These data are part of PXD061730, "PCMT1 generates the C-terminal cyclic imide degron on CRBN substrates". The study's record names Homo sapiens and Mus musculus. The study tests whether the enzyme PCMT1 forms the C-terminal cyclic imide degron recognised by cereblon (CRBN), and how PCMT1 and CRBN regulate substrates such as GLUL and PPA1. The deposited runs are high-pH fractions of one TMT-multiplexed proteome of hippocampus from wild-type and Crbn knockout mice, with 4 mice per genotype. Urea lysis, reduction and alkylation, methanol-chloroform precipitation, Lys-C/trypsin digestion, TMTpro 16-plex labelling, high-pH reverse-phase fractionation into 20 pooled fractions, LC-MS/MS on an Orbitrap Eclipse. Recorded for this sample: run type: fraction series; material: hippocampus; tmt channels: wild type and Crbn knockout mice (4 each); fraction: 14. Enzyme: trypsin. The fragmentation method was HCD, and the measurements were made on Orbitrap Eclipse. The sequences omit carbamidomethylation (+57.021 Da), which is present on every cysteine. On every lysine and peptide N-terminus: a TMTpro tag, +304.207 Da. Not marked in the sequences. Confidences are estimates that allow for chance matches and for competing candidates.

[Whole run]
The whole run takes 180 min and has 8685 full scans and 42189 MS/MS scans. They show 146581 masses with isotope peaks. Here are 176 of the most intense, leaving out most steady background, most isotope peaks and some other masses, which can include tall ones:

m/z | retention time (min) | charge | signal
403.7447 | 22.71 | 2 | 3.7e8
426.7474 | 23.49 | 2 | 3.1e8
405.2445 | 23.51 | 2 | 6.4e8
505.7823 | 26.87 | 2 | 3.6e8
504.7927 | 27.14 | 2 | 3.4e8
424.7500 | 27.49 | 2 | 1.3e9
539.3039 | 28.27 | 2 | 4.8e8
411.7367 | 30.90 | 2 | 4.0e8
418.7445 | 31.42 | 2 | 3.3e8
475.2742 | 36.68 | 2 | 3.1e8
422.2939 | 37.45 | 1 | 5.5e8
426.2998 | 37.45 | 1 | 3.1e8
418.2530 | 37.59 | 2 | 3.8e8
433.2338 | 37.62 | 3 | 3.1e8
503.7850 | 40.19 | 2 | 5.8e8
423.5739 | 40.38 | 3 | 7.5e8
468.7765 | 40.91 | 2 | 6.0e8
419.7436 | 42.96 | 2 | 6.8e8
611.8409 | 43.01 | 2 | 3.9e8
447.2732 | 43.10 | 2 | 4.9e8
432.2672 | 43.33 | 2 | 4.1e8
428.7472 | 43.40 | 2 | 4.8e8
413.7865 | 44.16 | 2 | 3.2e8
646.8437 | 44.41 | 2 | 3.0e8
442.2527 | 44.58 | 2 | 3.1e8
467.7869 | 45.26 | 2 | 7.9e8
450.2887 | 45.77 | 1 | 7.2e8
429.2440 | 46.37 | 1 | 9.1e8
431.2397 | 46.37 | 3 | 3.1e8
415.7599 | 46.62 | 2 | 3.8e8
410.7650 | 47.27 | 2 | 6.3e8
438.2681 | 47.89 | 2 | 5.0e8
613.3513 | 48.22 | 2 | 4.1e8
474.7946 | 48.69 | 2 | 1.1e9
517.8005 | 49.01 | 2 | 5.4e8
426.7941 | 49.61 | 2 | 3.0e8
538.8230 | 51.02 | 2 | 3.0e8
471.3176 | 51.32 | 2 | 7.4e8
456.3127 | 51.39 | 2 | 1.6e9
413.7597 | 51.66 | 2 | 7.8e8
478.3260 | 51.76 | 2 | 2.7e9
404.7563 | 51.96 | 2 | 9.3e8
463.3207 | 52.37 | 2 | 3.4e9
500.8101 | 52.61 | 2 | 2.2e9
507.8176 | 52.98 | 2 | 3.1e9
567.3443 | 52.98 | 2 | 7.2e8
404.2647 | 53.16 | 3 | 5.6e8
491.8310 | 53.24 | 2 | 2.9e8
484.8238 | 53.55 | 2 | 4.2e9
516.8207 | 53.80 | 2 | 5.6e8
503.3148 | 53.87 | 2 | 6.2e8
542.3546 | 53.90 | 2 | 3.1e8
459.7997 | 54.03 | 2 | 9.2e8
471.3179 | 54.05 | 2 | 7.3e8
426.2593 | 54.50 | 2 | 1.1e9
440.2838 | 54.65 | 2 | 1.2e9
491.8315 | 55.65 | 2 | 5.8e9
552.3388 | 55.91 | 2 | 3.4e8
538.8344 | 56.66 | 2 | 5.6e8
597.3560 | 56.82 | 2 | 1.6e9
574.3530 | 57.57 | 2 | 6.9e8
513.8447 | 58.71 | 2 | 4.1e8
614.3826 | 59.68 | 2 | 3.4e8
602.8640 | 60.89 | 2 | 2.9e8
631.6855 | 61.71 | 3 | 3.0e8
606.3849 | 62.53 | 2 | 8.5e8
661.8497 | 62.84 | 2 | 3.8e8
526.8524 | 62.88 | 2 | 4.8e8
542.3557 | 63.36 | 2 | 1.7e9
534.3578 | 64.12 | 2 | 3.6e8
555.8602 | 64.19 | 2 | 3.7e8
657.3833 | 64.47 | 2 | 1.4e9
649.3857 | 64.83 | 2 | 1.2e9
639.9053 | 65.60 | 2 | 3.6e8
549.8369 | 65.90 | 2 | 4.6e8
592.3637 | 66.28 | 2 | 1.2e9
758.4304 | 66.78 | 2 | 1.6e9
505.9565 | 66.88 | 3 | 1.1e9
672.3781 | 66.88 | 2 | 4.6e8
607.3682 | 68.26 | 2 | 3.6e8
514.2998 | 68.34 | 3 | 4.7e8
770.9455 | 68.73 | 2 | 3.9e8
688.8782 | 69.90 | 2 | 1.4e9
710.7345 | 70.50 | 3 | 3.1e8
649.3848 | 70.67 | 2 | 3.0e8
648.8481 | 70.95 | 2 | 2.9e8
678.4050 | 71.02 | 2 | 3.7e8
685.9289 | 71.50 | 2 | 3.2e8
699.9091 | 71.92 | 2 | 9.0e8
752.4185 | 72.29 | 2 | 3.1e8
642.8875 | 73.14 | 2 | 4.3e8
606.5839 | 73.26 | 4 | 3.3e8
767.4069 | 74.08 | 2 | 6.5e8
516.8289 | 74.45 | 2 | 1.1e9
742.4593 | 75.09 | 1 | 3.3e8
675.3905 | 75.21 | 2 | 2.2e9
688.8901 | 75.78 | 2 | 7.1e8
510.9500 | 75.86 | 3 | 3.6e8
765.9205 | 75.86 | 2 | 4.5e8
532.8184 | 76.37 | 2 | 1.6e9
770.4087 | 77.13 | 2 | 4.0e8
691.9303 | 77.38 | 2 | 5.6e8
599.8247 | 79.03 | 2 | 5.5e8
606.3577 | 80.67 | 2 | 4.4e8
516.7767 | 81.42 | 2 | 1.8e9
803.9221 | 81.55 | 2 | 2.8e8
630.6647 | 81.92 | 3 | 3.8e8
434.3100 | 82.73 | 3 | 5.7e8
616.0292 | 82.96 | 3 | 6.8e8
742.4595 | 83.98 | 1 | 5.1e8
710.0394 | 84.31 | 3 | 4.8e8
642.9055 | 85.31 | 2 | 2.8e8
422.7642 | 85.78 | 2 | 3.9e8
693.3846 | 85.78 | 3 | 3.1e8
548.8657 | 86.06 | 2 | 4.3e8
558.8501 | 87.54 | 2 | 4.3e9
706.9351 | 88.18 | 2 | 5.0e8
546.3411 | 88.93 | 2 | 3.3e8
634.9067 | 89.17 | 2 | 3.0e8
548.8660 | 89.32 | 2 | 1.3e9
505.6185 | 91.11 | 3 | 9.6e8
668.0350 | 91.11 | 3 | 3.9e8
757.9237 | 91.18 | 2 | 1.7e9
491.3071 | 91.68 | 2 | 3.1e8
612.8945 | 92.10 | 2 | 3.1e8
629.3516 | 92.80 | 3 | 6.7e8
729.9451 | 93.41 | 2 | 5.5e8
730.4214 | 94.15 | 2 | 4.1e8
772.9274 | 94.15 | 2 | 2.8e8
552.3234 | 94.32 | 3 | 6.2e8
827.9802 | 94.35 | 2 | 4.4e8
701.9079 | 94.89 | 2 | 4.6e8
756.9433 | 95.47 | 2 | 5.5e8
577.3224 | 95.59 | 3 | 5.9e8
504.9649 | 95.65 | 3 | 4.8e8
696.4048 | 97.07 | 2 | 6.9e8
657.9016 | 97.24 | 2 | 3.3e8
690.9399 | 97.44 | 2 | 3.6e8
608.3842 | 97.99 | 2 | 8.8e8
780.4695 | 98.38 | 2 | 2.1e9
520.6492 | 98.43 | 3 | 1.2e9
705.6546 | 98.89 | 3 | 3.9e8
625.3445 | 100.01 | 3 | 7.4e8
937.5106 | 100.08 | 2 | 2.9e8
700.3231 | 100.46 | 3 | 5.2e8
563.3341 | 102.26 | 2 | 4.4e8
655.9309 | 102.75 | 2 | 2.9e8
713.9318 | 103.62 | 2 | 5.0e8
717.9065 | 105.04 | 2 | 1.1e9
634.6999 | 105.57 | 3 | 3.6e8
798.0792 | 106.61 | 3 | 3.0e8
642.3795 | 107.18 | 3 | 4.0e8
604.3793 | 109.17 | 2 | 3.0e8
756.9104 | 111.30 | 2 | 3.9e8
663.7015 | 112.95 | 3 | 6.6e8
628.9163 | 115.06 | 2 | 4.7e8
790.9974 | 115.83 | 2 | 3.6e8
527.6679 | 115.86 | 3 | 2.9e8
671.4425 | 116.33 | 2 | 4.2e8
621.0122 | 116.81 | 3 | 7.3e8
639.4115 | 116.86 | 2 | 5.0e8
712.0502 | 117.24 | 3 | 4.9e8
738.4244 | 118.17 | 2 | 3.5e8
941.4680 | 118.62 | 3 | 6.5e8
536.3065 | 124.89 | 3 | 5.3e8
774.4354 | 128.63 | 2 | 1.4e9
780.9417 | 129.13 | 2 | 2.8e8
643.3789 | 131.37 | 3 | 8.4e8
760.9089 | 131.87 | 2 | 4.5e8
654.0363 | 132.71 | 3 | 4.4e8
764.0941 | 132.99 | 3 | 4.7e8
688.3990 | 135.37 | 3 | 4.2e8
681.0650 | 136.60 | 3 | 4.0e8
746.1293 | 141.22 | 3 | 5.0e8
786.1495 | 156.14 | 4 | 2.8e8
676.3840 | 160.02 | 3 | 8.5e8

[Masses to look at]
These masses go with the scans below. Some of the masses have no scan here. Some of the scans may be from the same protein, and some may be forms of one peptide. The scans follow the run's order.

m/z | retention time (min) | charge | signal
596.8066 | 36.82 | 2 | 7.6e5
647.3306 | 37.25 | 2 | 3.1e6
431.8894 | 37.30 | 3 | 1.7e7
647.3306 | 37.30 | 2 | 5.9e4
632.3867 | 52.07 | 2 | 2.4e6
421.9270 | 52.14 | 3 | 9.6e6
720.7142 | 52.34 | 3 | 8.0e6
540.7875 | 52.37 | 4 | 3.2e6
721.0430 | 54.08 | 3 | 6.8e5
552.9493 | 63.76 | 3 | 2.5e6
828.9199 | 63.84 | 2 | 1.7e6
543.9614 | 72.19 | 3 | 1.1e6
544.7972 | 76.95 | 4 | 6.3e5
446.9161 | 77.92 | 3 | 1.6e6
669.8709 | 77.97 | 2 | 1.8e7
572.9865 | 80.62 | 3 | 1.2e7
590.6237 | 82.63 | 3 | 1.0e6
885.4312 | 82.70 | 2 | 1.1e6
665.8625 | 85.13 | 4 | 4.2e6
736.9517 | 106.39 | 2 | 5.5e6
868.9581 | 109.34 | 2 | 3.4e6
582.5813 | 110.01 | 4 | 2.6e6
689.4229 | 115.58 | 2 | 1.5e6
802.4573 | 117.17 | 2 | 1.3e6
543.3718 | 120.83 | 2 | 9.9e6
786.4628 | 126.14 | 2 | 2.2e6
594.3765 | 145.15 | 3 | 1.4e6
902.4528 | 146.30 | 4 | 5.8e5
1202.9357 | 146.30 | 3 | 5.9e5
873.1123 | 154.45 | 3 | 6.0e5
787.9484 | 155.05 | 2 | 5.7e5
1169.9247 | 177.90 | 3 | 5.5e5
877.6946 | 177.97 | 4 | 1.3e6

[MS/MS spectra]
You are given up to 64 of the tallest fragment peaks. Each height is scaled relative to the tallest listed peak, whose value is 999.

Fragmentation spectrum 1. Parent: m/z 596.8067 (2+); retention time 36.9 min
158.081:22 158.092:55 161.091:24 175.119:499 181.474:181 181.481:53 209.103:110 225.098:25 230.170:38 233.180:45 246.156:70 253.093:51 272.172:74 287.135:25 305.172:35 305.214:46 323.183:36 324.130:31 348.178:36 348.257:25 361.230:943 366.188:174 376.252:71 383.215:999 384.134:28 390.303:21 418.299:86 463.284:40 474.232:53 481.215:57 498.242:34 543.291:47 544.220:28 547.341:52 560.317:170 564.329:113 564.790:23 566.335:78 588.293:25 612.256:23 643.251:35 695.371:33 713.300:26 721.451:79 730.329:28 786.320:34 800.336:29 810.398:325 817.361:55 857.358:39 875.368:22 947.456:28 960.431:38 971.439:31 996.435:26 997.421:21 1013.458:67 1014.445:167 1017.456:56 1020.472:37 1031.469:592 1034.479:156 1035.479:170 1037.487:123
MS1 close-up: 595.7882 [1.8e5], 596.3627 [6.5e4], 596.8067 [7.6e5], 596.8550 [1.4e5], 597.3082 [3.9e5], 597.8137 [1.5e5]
Candidate: ASTMDHAR
Estimated probability: 0.99
Labelled peaks:
158.092: y1-NH3
175.119: y1
209.103: int HA
225.098: int DH-CO
246.156: y2
253.093: int DH
305.214: cleaved tag
324.130: int DHA
348.257: a1
366.188: y3-NH3
376.252: b1
383.215: y3
384.134: int MDH
463.284: b2
474.232: b6^2
481.215: y4-NH3
498.242: y4
564.329: b3
588.293: precursor-NH3^2
612.256: y5-NH3
695.371: b4
713.300: y6-NH3
730.329: y6
800.336: y7-NH3
810.398: b5
817.361: y7
947.456: b6

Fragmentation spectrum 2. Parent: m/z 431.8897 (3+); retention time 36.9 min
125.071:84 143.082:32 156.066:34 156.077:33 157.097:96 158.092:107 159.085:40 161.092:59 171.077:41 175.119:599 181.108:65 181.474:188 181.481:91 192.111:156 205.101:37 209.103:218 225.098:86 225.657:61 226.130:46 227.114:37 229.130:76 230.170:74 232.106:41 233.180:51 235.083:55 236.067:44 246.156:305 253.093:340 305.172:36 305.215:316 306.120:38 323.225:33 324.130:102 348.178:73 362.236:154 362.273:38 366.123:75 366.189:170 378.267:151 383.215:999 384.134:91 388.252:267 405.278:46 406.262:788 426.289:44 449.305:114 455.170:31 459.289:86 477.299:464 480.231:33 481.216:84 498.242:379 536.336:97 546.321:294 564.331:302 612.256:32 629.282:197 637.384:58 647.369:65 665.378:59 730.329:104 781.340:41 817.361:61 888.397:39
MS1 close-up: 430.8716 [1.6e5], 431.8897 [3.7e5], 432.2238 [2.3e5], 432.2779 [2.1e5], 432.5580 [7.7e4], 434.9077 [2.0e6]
Compared with scan 1, this peptide measures about 101.05 Da heavier. The peaks in common include that scan's y1, y2, y3, y4, y6 and y7. Moved by the same mass: that scan's b1 to 477.299 (b2 here), b2 to 564.331 (b3 here), b3 to 665.378 (b4 here).
Candidate: TASTMDHAR
Estimated probability: 0.99
Labelled peaks:
158.092: y1-NH3
175.119: y1
181.108: int HA-CO
192.111: y3^2
209.103: int HA
225.098: int DH-CO
229.130: y2-NH3
246.156: y2
253.093: int DH
305.215: cleaved tag
324.130: int DHA
366.189: y3-NH3
378.267: a1
383.215: y3
384.134: int MDH
406.262: b1
449.305: a2
455.170: int MDHA
459.289: b2-H2O
477.299: b2
480.231: y4-H2O
481.216: y4-NH3
498.242: y4
536.336: a3
546.321: b3-H2O
564.331: b3
612.256: y5-NH3
629.282: y5
637.384: a4
647.369: b4-H2O
665.378: b4
730.329: y6
817.361: y7
888.397: y8

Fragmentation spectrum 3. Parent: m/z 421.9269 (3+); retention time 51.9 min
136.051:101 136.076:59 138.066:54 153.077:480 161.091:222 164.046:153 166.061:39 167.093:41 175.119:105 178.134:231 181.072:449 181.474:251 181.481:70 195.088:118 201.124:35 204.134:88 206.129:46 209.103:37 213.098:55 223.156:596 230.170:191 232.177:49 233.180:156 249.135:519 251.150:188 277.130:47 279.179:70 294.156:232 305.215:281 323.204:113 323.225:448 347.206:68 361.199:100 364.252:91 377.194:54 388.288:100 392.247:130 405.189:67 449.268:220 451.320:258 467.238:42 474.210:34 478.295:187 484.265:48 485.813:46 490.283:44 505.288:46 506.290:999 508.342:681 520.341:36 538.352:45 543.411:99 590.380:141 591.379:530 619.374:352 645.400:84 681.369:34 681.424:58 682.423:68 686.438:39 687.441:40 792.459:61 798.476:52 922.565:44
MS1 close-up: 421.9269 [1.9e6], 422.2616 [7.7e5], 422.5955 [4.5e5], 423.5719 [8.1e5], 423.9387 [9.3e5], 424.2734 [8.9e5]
Candidate: SGGLHGK
Estimated probability: 0.99
Labelled peaks:
305.215: cleaved tag
323.204: y3^2
364.252: a1
392.247: b1
449.268: b2
451.320: y1
478.295: a3
506.290: b3
508.342: y2
591.379: a4
619.374: b4
645.400: y3
798.476: y5-NH3

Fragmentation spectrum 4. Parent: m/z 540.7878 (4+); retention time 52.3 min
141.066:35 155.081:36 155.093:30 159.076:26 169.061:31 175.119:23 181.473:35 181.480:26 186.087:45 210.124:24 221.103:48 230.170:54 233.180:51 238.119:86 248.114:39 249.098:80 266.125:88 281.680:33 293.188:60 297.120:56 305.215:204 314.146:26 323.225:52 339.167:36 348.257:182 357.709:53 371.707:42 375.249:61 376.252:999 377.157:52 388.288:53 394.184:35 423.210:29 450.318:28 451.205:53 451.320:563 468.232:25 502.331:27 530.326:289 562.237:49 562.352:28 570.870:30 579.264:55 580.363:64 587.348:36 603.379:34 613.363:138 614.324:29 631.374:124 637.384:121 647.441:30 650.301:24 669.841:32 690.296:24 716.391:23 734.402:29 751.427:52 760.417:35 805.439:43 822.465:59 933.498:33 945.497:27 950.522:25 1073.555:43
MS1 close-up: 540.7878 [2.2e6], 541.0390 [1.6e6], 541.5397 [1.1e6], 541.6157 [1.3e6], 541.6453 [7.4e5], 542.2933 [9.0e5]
Candidate: APGTEGQQHQANGEK
Estimated probability: 0.99
Labelled peaks:
141.066: int GT-H2O
155.081: int PG
159.076: int GT
186.087: int GQ
266.125: int QH
281.680: y2-H2O^2
305.215: cleaved tag
314.146: int GQQ
348.257: a1
376.252: b1
394.184: int QQH
451.205: int GQQH
451.320: y1
502.331: a3
530.326: b3
562.352: y2-H2O
580.363: y2
603.379: a4
613.363: b4-H2O
631.374: b4
637.384: y3
669.841: b10^2
734.402: y4-NH3
751.427: y4
760.417: b5
805.439: y5-NH3
822.465: y5
933.498: y6-NH3
945.497: b7
950.522: y6
1073.555: b8

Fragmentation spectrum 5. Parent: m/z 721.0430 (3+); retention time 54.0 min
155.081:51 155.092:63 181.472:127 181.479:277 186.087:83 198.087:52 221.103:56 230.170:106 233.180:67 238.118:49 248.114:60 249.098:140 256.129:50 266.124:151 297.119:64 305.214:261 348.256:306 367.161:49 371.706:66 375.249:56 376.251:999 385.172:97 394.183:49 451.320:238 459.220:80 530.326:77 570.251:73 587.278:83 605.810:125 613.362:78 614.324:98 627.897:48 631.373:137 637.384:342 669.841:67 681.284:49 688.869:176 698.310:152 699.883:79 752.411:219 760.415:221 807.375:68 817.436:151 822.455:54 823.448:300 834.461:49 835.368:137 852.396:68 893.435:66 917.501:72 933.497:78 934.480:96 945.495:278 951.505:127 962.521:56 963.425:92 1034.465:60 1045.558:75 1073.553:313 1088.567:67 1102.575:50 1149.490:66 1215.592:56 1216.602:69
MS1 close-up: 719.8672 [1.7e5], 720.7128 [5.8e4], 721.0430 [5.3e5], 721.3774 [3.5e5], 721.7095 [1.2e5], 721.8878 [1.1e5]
Compared with scan 4, the neutral mass is about 0.99 Da heavier. Recurring here: that scan's b3, b4, b5, b7, b8, b10^2, y1 and y3. Shifted by that mass: that scan's y4 to 752.411, y5 to 823.448, y6 to 951.505.
Candidate: APGTEGQQHQAN[Deamidated]GEK
Estimated probability: 0.99
Labelled peaks:
155.081: int PG
186.087: int GQ
238.118: int PGT-H2O
256.129: int PGT
266.124: int QH
305.214: cleaved tag
348.256: a1
376.251: b1
385.172: int PGTE
394.183: int QQH
451.320: y1
530.326: b3
570.251: int PGTEGQ
605.810: b9^2
613.362: b4-H2O
631.373: b4
637.384: y3
669.841: b10^2
752.411: y4
760.415: b5
817.436: b6
823.448: y5
893.435: y14^2
917.501: a7
933.497: y6-H2O
934.480: y6-NH3
945.495: b7
951.505: y6
1045.558: a8
1073.553: b8
1088.567: y7

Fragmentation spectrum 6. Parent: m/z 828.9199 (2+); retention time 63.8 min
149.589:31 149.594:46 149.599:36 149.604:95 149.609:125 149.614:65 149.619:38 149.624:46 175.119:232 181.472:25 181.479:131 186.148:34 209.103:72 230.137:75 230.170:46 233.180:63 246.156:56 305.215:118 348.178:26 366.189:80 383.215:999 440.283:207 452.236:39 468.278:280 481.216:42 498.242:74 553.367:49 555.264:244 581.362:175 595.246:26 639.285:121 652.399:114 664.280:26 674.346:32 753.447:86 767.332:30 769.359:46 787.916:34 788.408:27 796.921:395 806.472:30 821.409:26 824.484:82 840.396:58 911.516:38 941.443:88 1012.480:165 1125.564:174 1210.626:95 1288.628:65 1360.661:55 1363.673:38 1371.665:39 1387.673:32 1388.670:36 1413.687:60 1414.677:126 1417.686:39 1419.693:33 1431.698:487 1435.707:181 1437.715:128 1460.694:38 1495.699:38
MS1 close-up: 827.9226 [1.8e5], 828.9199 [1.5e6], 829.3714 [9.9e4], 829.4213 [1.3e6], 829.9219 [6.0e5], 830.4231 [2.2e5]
Relative to scan 2, the neutral mass is about 363.18 Da heavier. Recurring here: scan 2's y1, y2, y3 and y4.
Candidate: YLATASTM[Oxidation]DHAR
Estimated probability: 0.99
Labelled peaks:
175.119: y1
246.156: y2
305.215: cleaved tag
366.189: y3-NH3
383.215: y3
440.283: a1
468.278: b1
481.216: y4-NH3
498.242: y4
553.367: a2
581.362: b2
652.399: b3
753.447: b4
769.359: y7-CH4SO
796.921: precursor-CH4SO^2
806.472: b5-H2O
824.484: b5
840.396: y8-CH4SO
911.516: b6
941.443: y9-CH4SO
1012.480: y10-CH4SO
1125.564: y11-CH4SO
1210.626: b9-CH4SO

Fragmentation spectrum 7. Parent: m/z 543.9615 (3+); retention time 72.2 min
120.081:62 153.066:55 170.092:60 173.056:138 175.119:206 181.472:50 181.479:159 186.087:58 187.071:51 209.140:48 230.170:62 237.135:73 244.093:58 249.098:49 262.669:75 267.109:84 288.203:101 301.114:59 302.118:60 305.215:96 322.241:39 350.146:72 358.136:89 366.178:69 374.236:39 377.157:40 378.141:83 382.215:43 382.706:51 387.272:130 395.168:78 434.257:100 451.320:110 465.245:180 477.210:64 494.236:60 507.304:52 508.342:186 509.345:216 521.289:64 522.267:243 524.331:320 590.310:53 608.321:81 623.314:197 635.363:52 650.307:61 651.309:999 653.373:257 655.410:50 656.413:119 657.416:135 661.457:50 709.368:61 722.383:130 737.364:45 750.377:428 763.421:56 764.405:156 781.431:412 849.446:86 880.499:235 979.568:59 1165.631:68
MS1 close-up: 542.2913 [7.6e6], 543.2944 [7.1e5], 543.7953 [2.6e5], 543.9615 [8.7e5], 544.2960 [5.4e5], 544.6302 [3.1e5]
Candidate: CGEVVQEHVIR
Estimated probability: 0.99
Labelled peaks:
175.119: y1
187.071: int GE
209.140: int HV-CO
237.135: int HV
249.098: int EH-H2O
262.669: y4^2
267.109: int EH
288.203: y2
305.215: cleaved tag
366.178: int EHV
377.157: int QEH-H2O
382.215: y6-H2O^2
382.706: y6-NH3^2
387.272: y3
395.168: int QEH
465.245: b1
494.236: int VQEH
507.304: y4-NH3
522.267: b2
524.331: y4
623.314: a3
635.363: y5-H2O
651.309: b3
653.373: y5
722.383: a4
750.377: b4
763.421: y6-H2O
764.405: y6-NH3
781.431: y6
849.446: b5
880.499: y7
979.568: y8
1165.631: y10

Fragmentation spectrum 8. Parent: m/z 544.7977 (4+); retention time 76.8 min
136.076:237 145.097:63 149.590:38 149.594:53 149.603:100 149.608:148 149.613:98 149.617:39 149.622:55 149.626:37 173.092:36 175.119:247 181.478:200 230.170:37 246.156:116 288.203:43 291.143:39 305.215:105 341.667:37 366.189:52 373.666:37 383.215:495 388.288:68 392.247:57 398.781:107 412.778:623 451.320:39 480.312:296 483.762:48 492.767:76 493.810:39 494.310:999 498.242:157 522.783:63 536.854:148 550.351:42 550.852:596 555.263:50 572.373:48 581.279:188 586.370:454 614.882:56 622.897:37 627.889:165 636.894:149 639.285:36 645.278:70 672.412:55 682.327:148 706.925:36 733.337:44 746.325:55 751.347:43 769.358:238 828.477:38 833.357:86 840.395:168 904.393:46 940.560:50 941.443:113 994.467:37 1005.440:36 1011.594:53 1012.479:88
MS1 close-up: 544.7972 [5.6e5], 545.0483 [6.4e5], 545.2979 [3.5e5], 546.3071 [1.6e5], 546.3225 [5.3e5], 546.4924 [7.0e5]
Relative to scan 6, this peptide measures about 519.34 Da heavier. Recurring here: that scan's y1, y2, y3 and y4.
Candidate: SKYLATASTM[Oxidation]DHAR
Estimated probability: 0.99
Labelled peaks:
136.076: Y immonium
145.097: int AT-CO
173.092: int AT
175.119: y1
246.156: y2
305.215: cleaved tag
341.667: y6-CH4SO^2
366.189: y3-NH3
373.666: y6^2
383.215: y3
392.247: b1
412.778: b2^2
494.310: b3^2
498.242: y4
550.852: b4^2
581.279: y5-CH4SO
586.370: b5^2
627.889: b6-H2O^2
636.894: b6^2
645.278: y5
672.412: b7^2
682.327: y6-CH4SO
706.925: b8-H2O^2
746.325: y6
769.358: y7-CH4SO
833.357: y7
840.395: y8-CH4SO
904.393: y8
941.443: y9-CH4SO
1005.440: y9
1012.479: y10-CH4SO

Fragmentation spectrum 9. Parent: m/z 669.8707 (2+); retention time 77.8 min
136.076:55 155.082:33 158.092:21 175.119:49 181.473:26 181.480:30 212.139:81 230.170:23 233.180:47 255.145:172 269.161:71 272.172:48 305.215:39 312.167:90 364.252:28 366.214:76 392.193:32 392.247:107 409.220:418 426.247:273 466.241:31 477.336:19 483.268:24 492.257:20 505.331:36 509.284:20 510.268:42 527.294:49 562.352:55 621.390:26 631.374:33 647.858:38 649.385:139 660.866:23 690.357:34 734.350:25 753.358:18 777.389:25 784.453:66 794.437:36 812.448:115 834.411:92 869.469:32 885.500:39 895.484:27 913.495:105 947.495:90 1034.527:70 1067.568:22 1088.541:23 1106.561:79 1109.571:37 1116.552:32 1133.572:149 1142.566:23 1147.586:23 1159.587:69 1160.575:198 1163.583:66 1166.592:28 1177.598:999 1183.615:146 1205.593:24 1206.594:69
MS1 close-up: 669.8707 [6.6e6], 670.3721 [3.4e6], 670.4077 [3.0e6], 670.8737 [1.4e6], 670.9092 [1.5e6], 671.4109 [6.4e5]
Candidate: SLGSYTPGPR
Estimated probability: 0.99
Labelled peaks:
136.076: Y immonium
155.082: int PG
158.092: y1-NH3
175.119: y1
255.145: y2-NH3
272.172: y2
305.215: cleaved tag
312.167: y3-NH3
364.252: a1
392.247: b1
409.220: y4-NH3
426.247: y4
477.336: a2
505.331: b2
509.284: y5-H2O
510.268: y5-NH3
527.294: y5
562.352: b3
621.390: a4
631.374: b4-H2O
649.385: b4
660.866: precursor-H2O^2
690.357: y6
777.389: y7
784.453: a5
794.437: b5-H2O
812.448: b5
834.411: y8
885.500: a6
895.484: b6-H2O
913.495: b6
947.495: y9
1067.568: b8

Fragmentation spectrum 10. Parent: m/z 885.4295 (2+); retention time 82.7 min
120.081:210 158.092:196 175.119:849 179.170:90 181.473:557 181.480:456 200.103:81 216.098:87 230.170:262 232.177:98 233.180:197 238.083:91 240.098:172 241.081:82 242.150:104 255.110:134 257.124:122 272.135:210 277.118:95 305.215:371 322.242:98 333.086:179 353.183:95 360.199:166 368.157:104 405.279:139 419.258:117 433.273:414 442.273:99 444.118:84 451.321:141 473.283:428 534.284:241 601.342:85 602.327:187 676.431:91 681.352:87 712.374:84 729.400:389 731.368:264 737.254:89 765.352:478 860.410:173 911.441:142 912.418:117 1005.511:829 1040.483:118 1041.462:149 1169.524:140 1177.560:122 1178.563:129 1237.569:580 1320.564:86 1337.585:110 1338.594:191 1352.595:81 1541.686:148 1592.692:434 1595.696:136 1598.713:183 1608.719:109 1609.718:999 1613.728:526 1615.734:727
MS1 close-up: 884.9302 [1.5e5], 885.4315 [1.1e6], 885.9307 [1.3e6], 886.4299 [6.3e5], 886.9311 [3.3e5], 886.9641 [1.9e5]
Candidate: QCGDFEQQLANR
Estimated probability: 0.99
Labelled peaks:
120.081: F immonium
158.092: y1-NH3
175.119: y1
272.135: y2-NH3
305.215: cleaved tag
333.086: int CGD
360.199: y3
405.279: a1
433.273: b1
473.283: y4
601.342: y5
712.374: y6-NH3
729.400: y6
765.352: b4
912.418: b5
1005.511: y8
1041.462: b6
1169.524: b7
1177.560: y10
1178.563: y10+i
1320.564: y11-NH3
1337.585: y11

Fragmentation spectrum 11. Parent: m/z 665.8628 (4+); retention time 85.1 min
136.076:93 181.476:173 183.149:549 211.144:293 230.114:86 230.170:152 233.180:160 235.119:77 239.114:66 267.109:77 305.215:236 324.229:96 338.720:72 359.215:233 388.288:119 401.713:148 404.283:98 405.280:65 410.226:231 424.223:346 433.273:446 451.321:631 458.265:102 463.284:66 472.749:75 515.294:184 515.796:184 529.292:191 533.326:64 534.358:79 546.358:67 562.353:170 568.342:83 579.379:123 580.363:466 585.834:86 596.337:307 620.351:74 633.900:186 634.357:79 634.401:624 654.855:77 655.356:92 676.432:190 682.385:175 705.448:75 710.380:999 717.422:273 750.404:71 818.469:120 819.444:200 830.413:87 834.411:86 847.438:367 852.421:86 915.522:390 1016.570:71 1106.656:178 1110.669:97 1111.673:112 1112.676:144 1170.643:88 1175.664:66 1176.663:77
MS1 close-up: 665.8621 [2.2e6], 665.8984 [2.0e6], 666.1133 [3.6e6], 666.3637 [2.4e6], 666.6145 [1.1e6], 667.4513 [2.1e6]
Candidate: QYNHPILSSATQTPTHEK
Estimated probability: 0.99
Labelled peaks:
136.076: Y immonium
183.149: int PI-CO
211.144: int PI
230.114: int TQ
235.119: int HP
239.114: int TH
267.109: int HE
305.215: cleaved tag
324.229: int PIL
359.215: y3^2
405.280: a1
424.223: b4^2
433.273: b1
451.321: y1
458.265: y5^2
472.749: b5^2
529.292: b6^2
562.353: y2-H2O
568.342: a2
580.363: y2
585.834: b7^2
596.337: b2
682.385: a3
710.380: b3
717.422: y3
818.469: y4
819.444: a4
830.413: b4-NH3
847.438: b4
915.522: y5
1016.570: y6

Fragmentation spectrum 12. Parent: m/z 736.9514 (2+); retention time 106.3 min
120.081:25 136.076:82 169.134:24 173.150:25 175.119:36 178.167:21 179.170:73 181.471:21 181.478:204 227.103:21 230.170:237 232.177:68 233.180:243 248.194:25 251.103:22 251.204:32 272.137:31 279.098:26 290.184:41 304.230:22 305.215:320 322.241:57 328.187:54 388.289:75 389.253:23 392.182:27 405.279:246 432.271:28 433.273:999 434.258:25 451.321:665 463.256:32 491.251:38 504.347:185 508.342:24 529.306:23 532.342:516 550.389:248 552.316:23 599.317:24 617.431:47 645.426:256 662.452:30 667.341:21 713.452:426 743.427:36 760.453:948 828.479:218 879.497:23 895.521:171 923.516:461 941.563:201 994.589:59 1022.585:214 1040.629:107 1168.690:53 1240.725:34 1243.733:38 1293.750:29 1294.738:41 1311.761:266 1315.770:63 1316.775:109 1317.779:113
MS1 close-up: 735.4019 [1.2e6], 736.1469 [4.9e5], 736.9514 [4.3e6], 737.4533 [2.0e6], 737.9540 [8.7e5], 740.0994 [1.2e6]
Candidate: QVLDYVK
Estimated probability: 0.99
Labelled peaks:
136.076: Y immonium
251.103: int DY-CO
279.098: int DY
305.215: cleaved tag
328.187: int VLD
392.182: int LDY
405.279: a1
433.273: b1
451.321: y1
491.251: int VLDY
504.347: a2
532.342: b2
550.389: y2
617.431: a3
645.426: b3
713.452: y3
743.427: b4-NH3
760.453: b4
828.479: y4
895.521: a5
923.516: b5
941.563: y5
994.589: a6
1022.585: b6
1040.629: y6

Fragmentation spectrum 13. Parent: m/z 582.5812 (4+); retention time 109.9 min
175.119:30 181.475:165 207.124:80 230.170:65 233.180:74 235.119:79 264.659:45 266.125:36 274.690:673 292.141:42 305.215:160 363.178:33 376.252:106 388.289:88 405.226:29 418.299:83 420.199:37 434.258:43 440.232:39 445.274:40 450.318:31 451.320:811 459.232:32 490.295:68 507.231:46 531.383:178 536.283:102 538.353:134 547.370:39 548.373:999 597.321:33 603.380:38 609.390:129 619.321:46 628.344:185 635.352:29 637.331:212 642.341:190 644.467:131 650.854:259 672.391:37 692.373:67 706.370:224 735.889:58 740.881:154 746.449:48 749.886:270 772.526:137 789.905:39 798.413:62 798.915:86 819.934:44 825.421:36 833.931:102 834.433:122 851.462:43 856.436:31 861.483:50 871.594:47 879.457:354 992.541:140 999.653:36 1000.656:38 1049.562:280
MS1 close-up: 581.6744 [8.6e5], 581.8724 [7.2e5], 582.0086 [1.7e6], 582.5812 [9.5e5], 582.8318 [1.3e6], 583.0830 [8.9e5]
Candidate: ACTLELGPHQSPALPK
Estimated probability: 0.99
Labelled peaks:
207.124: int PH-CO
235.119: int PH
266.125: int HQ
274.690: y2^2
292.141: int GPH
305.215: cleaved tag
363.178: int PHQ
376.252: b1
405.226: int LGPH
420.199: int GPHQ
451.320: y1
536.283: b2
548.373: y2
619.321: b3-H2O
637.331: b3
642.341: b9^2
706.370: b10^2
740.881: b11-H2O^2
749.886: b11^2
789.905: b12-NH3^2
798.413: b12^2
798.915: b12^2+i
825.421: b13-NH3^2
833.931: b13^2
834.433: b13^2+i
851.462: a5
879.457: b5
992.541: b6
1049.562: b7

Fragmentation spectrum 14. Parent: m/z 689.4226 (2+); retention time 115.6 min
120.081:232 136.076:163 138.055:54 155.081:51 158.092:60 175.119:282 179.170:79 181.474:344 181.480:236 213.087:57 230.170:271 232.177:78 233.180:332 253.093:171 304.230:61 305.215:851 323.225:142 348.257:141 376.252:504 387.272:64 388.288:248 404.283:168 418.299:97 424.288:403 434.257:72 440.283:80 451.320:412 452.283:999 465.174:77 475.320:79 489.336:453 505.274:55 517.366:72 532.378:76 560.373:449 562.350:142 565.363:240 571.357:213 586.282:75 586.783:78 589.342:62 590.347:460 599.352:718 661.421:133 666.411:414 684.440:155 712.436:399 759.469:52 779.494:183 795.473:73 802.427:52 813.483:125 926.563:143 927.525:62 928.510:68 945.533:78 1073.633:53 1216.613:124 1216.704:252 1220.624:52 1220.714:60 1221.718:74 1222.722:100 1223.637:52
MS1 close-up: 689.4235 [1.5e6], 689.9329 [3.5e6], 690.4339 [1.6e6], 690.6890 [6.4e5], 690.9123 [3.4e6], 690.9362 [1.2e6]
Candidate: FFITGGK
Estimated probability: 0.95
Labelled peaks:
120.081: F immonium
305.215: cleaved tag
424.288: a1
451.320: y1
452.283: b1
565.363: y3
571.357: a2
599.352: b2
666.411: y4
684.440: a3
712.436: b3
779.494: y5
795.473: b4-H2O
813.483: b4
926.563: y6
927.525: b6

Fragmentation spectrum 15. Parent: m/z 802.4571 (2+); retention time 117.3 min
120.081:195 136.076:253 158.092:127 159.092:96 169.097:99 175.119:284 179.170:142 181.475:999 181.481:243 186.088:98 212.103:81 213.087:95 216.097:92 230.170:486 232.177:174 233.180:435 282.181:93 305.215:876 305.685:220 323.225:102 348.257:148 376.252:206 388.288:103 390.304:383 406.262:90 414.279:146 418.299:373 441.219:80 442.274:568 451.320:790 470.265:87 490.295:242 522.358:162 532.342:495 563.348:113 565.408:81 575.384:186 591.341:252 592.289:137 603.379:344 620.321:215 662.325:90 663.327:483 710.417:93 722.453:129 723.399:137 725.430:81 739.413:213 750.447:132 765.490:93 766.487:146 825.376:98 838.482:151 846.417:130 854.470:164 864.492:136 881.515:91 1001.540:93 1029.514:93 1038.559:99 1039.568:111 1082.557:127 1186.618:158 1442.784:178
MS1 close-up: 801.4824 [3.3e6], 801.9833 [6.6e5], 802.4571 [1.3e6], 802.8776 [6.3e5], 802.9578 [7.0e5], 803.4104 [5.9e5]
Candidate: INAFNW[Dioxidation]AK
Estimated probability: 0.90
Labelled peaks:
120.081: F immonium
159.092: W immonium
305.215: cleaved tag
390.304: a1
418.299: b1
451.320: y1
522.358: y2
532.342: b2
575.384: a3
603.379: b3
722.453: a4
723.399: y3-NH3
750.447: b4
854.470: y4
864.492: b5
1001.540: y5
1082.557: b6
1186.618: y7

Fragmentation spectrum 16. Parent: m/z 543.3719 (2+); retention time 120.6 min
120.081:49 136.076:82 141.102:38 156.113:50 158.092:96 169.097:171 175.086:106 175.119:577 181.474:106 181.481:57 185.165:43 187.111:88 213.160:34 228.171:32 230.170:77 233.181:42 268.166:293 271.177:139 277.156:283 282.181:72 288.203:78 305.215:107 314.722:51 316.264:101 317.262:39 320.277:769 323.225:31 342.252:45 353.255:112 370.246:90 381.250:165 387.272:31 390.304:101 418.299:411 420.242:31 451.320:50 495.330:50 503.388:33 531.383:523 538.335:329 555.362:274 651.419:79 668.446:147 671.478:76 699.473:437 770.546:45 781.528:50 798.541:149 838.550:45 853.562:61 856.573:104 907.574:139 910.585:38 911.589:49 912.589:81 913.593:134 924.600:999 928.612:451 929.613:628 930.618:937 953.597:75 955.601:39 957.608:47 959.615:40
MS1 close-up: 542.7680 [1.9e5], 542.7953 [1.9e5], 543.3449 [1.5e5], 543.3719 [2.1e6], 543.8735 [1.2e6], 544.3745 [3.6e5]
Candidate: LLPAVLR
Estimated probability: 0.98
Labelled peaks:
158.092: y1-NH3
175.119: y1
268.166: int PAV
271.177: y2-NH3
282.181: int LPA
288.203: y2
305.215: cleaved tag
370.246: y3-NH3
381.250: int LPAV
387.272: y3
390.304: a1
418.299: b1
503.388: a2
531.383: b2
538.335: y5-NH3
555.362: y5
651.419: y6-NH3
668.446: y6
671.478: a4
699.473: b4
770.546: a5
798.541: b5

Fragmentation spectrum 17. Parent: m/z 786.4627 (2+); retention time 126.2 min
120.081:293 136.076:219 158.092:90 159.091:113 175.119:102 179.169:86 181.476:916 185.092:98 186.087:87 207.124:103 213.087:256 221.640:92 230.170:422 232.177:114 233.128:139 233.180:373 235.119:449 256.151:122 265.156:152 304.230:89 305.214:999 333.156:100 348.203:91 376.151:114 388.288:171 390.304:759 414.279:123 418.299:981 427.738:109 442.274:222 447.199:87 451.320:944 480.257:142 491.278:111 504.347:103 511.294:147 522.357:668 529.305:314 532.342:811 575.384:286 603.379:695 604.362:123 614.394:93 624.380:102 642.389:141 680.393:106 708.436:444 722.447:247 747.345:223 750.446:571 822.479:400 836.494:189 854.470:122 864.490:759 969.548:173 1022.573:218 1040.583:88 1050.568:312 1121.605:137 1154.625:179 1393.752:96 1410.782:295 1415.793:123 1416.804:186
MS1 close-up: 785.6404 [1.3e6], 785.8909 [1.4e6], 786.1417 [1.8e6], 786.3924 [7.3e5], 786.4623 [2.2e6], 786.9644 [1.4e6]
Against scan 15, the neutral mass is about 31.99 Da lighter. Shared peaks include scan 15's b1, b2, b3, b4, b5, y1 and y2. Moved by the same mass: that scan's b6 to 1050.568, y4 to 822.479, y5 to 969.548, y7 to 1154.625.
Candidate: INAFNWAK
Estimated probability: 0.99
Labelled peaks:
120.081: F immonium
158.092: int NA-CO
159.091: W immonium
186.087: int NA
305.214: cleaved tag
333.156: int NAF
390.304: a1
418.299: b1
447.199: int NAFN
451.320: y1
504.347: a2
522.357: y2
532.342: b2
575.384: a3
603.379: b3
708.436: y3
722.447: a4
750.446: b4
822.479: y4
836.494: a5
864.490: b5
969.548: y5
1022.573: a6
1040.583: y6
1050.568: b6
1121.605: b7
1154.625: y7

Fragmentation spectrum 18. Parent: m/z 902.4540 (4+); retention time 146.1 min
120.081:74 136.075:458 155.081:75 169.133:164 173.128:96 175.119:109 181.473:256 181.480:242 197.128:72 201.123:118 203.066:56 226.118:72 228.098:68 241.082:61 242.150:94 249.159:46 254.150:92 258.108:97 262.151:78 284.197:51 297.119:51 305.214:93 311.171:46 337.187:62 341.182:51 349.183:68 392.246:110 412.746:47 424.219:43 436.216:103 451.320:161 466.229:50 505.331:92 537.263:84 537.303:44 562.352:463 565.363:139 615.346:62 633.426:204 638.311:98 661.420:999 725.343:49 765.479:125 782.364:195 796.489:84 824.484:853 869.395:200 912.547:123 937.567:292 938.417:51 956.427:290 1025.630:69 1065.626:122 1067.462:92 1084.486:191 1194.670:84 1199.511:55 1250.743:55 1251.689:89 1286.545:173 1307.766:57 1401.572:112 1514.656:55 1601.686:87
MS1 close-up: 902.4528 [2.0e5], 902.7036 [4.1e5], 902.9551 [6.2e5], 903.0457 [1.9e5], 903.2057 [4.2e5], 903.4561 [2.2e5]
Candidate: SLGVYLQEGPVGSTLSLSLDSDQSSGSTTSSSR
Estimated probability: 0.99
Labelled peaks:
136.075: Y immonium
155.081: int GP
169.133: int PV-CO
173.128: int LS-CO
175.119: y1
197.128: int PV
201.123: int LS
203.066: int DS
242.150: int LQ
254.150: int GPV
258.108: int QE
262.151: y2
305.214: cleaved tag
311.171: int GPVG
341.182: int PVGS
349.183: y3
392.246: b1
436.216: y4
505.331: b2
537.263: y5
562.352: b3
633.426: a4
638.311: y6
661.420: b4
725.343: y7
782.364: y8
796.489: a5
824.484: b5
869.395: y9
937.567: b6
938.417: y10-H2O
956.427: y10
1065.626: b7
1067.462: y11-NH3
1084.486: y11
1194.670: b8
1199.511: y12
1251.689: b9
1286.545: y13
1401.572: y14
1514.656: y15
1601.686: y16

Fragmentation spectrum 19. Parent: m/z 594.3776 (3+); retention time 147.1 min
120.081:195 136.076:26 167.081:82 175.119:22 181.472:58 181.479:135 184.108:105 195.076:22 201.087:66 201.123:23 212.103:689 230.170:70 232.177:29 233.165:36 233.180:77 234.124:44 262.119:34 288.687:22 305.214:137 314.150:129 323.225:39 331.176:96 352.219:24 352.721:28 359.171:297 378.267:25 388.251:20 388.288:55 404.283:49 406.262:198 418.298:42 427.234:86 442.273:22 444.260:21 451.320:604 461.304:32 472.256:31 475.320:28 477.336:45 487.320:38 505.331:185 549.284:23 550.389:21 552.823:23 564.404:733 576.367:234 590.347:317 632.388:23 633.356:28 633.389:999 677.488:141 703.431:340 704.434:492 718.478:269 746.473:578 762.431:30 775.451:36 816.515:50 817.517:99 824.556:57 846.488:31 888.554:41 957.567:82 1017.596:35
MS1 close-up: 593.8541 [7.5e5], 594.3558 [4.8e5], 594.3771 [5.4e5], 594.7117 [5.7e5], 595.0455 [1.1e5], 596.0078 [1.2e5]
Candidate: TVAGIPNFILK
Estimated probability: 0.99
Labelled peaks:
120.081: F immonium
184.108: int PN-CO
212.103: int PN
234.124: int NF-CO
262.119: int NF
305.214: cleaved tag
359.171: int PNF
378.267: a1
406.262: b1
451.320: y1
472.256: int IPNF
477.336: a2
487.320: b2-H2O
505.331: b2
564.404: y2
576.367: b3
633.389: b4
677.488: y3
718.478: a5
746.473: b5
824.556: y4
957.567: b7

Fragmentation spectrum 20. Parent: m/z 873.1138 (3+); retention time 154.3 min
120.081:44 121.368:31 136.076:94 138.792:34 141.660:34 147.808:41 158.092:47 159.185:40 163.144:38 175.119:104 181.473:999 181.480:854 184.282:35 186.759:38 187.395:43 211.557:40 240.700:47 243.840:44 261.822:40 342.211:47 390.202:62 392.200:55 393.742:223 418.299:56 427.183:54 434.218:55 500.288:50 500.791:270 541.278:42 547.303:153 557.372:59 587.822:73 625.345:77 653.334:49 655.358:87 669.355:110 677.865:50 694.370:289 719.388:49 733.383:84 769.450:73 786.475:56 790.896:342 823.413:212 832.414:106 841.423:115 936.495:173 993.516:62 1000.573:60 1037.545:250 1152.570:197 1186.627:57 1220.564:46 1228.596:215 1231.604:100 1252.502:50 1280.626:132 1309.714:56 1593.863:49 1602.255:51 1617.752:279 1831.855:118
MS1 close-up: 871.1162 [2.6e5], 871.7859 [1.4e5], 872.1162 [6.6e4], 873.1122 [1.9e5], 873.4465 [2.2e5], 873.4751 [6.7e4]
Candidate: LRPDVN[Deamidated]SSYQDTLEFLMAGR
Estimated probability: 0.98
Labelled peaks:
120.081: F immonium
136.076: Y immonium
158.092: y1-NH3
175.119: y1
390.202: int LEF
392.200: int FLM
393.742: b4^2
418.299: b1
427.183: int PDVN[Deamidated]
434.218: y4
500.791: b6^2
547.303: y5
557.372: b2-NH3
587.822: b8^2
669.355: b9^2
694.370: y6
733.383: b10^2
769.450: b4-NH3
786.475: b4
790.896: b11^2
823.413: y7
832.414: b12-H2O^2
841.423: b12^2
936.495: y8
1000.573: b6
1037.545: y9
1152.570: y10
1280.626: y11
1617.752: y14
1831.855: y16

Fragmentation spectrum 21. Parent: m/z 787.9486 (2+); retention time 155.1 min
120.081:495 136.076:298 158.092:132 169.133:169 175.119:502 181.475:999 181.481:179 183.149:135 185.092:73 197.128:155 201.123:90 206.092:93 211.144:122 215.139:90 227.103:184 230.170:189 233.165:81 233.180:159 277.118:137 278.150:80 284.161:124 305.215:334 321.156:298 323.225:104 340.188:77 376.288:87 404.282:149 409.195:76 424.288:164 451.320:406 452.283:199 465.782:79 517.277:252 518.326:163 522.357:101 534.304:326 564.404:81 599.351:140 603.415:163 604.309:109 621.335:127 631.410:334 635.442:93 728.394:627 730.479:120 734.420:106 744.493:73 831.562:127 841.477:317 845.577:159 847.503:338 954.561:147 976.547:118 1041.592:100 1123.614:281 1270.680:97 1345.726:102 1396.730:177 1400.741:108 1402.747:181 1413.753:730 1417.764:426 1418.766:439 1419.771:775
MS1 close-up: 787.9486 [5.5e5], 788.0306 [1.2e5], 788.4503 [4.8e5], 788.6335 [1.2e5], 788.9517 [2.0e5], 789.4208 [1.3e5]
Candidate: FFEILSPVYR
Estimated probability: 0.99
Labelled peaks:
120.081: F immonium
136.076: Y immonium
158.092: y1-NH3
175.119: y1
284.161: int SPV
305.215: cleaved tag
321.156: y2-NH3
424.288: a1
452.283: b1
517.277: y4-NH3
534.304: y4
599.351: b2
604.309: y5-NH3
621.335: y5
728.394: b3
734.420: y6
841.477: b4
847.503: y7
954.561: b5
976.547: y8
1041.592: b6
1123.614: y9

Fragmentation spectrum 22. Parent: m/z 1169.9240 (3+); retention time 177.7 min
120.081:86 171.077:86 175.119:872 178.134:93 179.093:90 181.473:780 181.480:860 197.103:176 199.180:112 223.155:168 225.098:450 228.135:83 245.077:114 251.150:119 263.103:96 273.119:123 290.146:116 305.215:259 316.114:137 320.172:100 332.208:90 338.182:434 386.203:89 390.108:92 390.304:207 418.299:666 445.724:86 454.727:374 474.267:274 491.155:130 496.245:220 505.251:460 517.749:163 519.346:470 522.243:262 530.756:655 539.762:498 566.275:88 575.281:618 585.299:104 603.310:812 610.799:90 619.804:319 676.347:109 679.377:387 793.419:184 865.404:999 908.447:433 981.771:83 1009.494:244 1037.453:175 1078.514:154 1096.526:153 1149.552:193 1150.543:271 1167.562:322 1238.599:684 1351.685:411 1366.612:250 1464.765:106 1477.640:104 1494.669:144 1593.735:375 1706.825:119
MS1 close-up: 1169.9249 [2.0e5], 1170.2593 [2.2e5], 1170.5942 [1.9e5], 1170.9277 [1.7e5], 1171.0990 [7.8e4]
Candidate: LTCNDTSAALLISHIVQSEIGDFDEALDR
Estimated probability: 0.99
Labelled peaks:
120.081: F immonium
175.119: y1
197.103: int SH-CO
223.155: int HI-CO
225.098: int SH
228.135: int VQ
245.077: int DE
251.150: int HI
263.103: int DF
273.119: y2-NH3
290.146: y2
305.215: cleaved tag
316.114: int DEA
320.172: int ISH-H2O
338.182: int ISH
386.203: y3-NH3
390.108: int CND
390.304: a1
418.299: b1
474.267: y4
491.155: int TCND
519.346: b2
585.299: y5-H2O
603.310: y5
679.377: b3
793.419: b4
865.404: y7
908.447: b5
1009.494: b6
1037.453: y9
1078.514: b7-H2O
1096.526: b7
1149.552: b8-H2O
1150.543: y10
1167.562: b8
1238.599: b9
1351.685: b10
1366.612: y12
1464.765: b11
1477.640: y13-NH3
1494.669: y13
1593.735: y14
1706.825: y15

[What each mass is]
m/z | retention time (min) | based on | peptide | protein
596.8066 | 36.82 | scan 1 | ASTMDHAR | Mbp
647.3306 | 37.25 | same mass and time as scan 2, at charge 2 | TASTMDHAR | Mbp
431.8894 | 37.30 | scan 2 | TASTMDHAR | Mbp
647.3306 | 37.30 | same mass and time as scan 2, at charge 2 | TASTMDHAR | Mbp
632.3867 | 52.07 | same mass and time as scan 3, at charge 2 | SGGLHGK | Sbf1
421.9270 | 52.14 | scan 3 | SGGLHGK | Sbf1
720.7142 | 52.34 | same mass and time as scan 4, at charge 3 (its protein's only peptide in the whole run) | APGTEGQQHQANGEK | Faim2 (rests on one peptide)
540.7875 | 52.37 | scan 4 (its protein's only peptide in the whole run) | APGTEGQQHQANGEK | Faim2 (rests on one peptide)
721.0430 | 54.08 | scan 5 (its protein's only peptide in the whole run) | APGTEGQQHQAN[Deamidated]GEK | Faim2 (rests on one peptide)
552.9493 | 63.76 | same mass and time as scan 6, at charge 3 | YLATASTM[Oxidation]DHAR | Mbp
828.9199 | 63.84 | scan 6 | YLATASTM[Oxidation]DHAR | Mbp
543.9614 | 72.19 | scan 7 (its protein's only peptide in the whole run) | CGEVVQEHVIR | Fblim1 (rests on one peptide)
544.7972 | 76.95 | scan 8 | SKYLATASTM[Oxidation]DHAR | Mbp
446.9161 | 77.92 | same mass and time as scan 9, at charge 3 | SLGSYTPGPR | Shank2
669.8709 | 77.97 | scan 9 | SLGSYTPGPR | Shank2
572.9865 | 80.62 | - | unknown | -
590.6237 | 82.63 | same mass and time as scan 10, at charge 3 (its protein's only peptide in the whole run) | QCGDFEQQLANR | Cog7 (rests on one peptide)
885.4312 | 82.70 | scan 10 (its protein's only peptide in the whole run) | QCGDFEQQLANR | Cog7 (rests on one peptide)
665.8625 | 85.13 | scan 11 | QYNHPILSSATQTPTHEK | Shisa6
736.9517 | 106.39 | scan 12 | QVLDYVK | Farp1
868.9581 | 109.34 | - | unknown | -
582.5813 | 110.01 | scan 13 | ACTLELGPHQSPALPK | Farp1
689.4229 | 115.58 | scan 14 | FFITGGK | Focad
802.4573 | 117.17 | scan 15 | INAFNW[Dioxidation]AK | Farp1
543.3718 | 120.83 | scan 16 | LLPAVLR | Sbf1
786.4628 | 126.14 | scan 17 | INAFNWAK | Farp1
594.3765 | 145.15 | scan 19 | TVAGIPNFILK | Focad
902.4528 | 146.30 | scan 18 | SLGVYLQEGPVGSTLSLSLDSDQSSGSTTSSSR | Sbf1
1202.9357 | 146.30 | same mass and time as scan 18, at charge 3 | SLGVYLQEGPVGSTLSLSLDSDQSSGSTTSSSR | Sbf1
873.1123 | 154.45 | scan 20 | LRPDVN[Deamidated]SSYQDTLEFLMAGR | Farp1
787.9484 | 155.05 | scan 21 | FFEILSPVYR | Ptk2
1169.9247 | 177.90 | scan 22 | LTCNDTSAALLISHIVQSEIGDFDEALDR | Farp1
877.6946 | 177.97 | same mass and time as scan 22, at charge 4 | LTCNDTSAALLISHIVQSEIGDFDEALDR | Farp1

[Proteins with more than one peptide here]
- Scans 1, 2, 6 and 8: 4 peptides of Myelin basic protein (Mbp, P04370). These scans cover residues 144-157 of its 250 residues.
- Scans 3, 16 and 18: 3 peptides of Myotubularin-related protein 5 (Sbf1, Q6ZPE2). These scans cover residues 584-590, 1209-1215 and 1708-1740 of its 1867 residues.
- Scans 12, 13, 15, 17, 20 and 22: 5 peptides of FERM, ARHGEF and pleckstrin domain-containing protein 1 (Farp1, F8VPU2). These scans cover residues 149-177, 258-265, 280-299, 346-352 and 417-432 of its 1048 residues.
- Scans 14 and 19: 2 peptides of Focadhesin (Focad, A2AKG8). These scans cover residues 806-816 and 1367-1373 of its 1798 residues.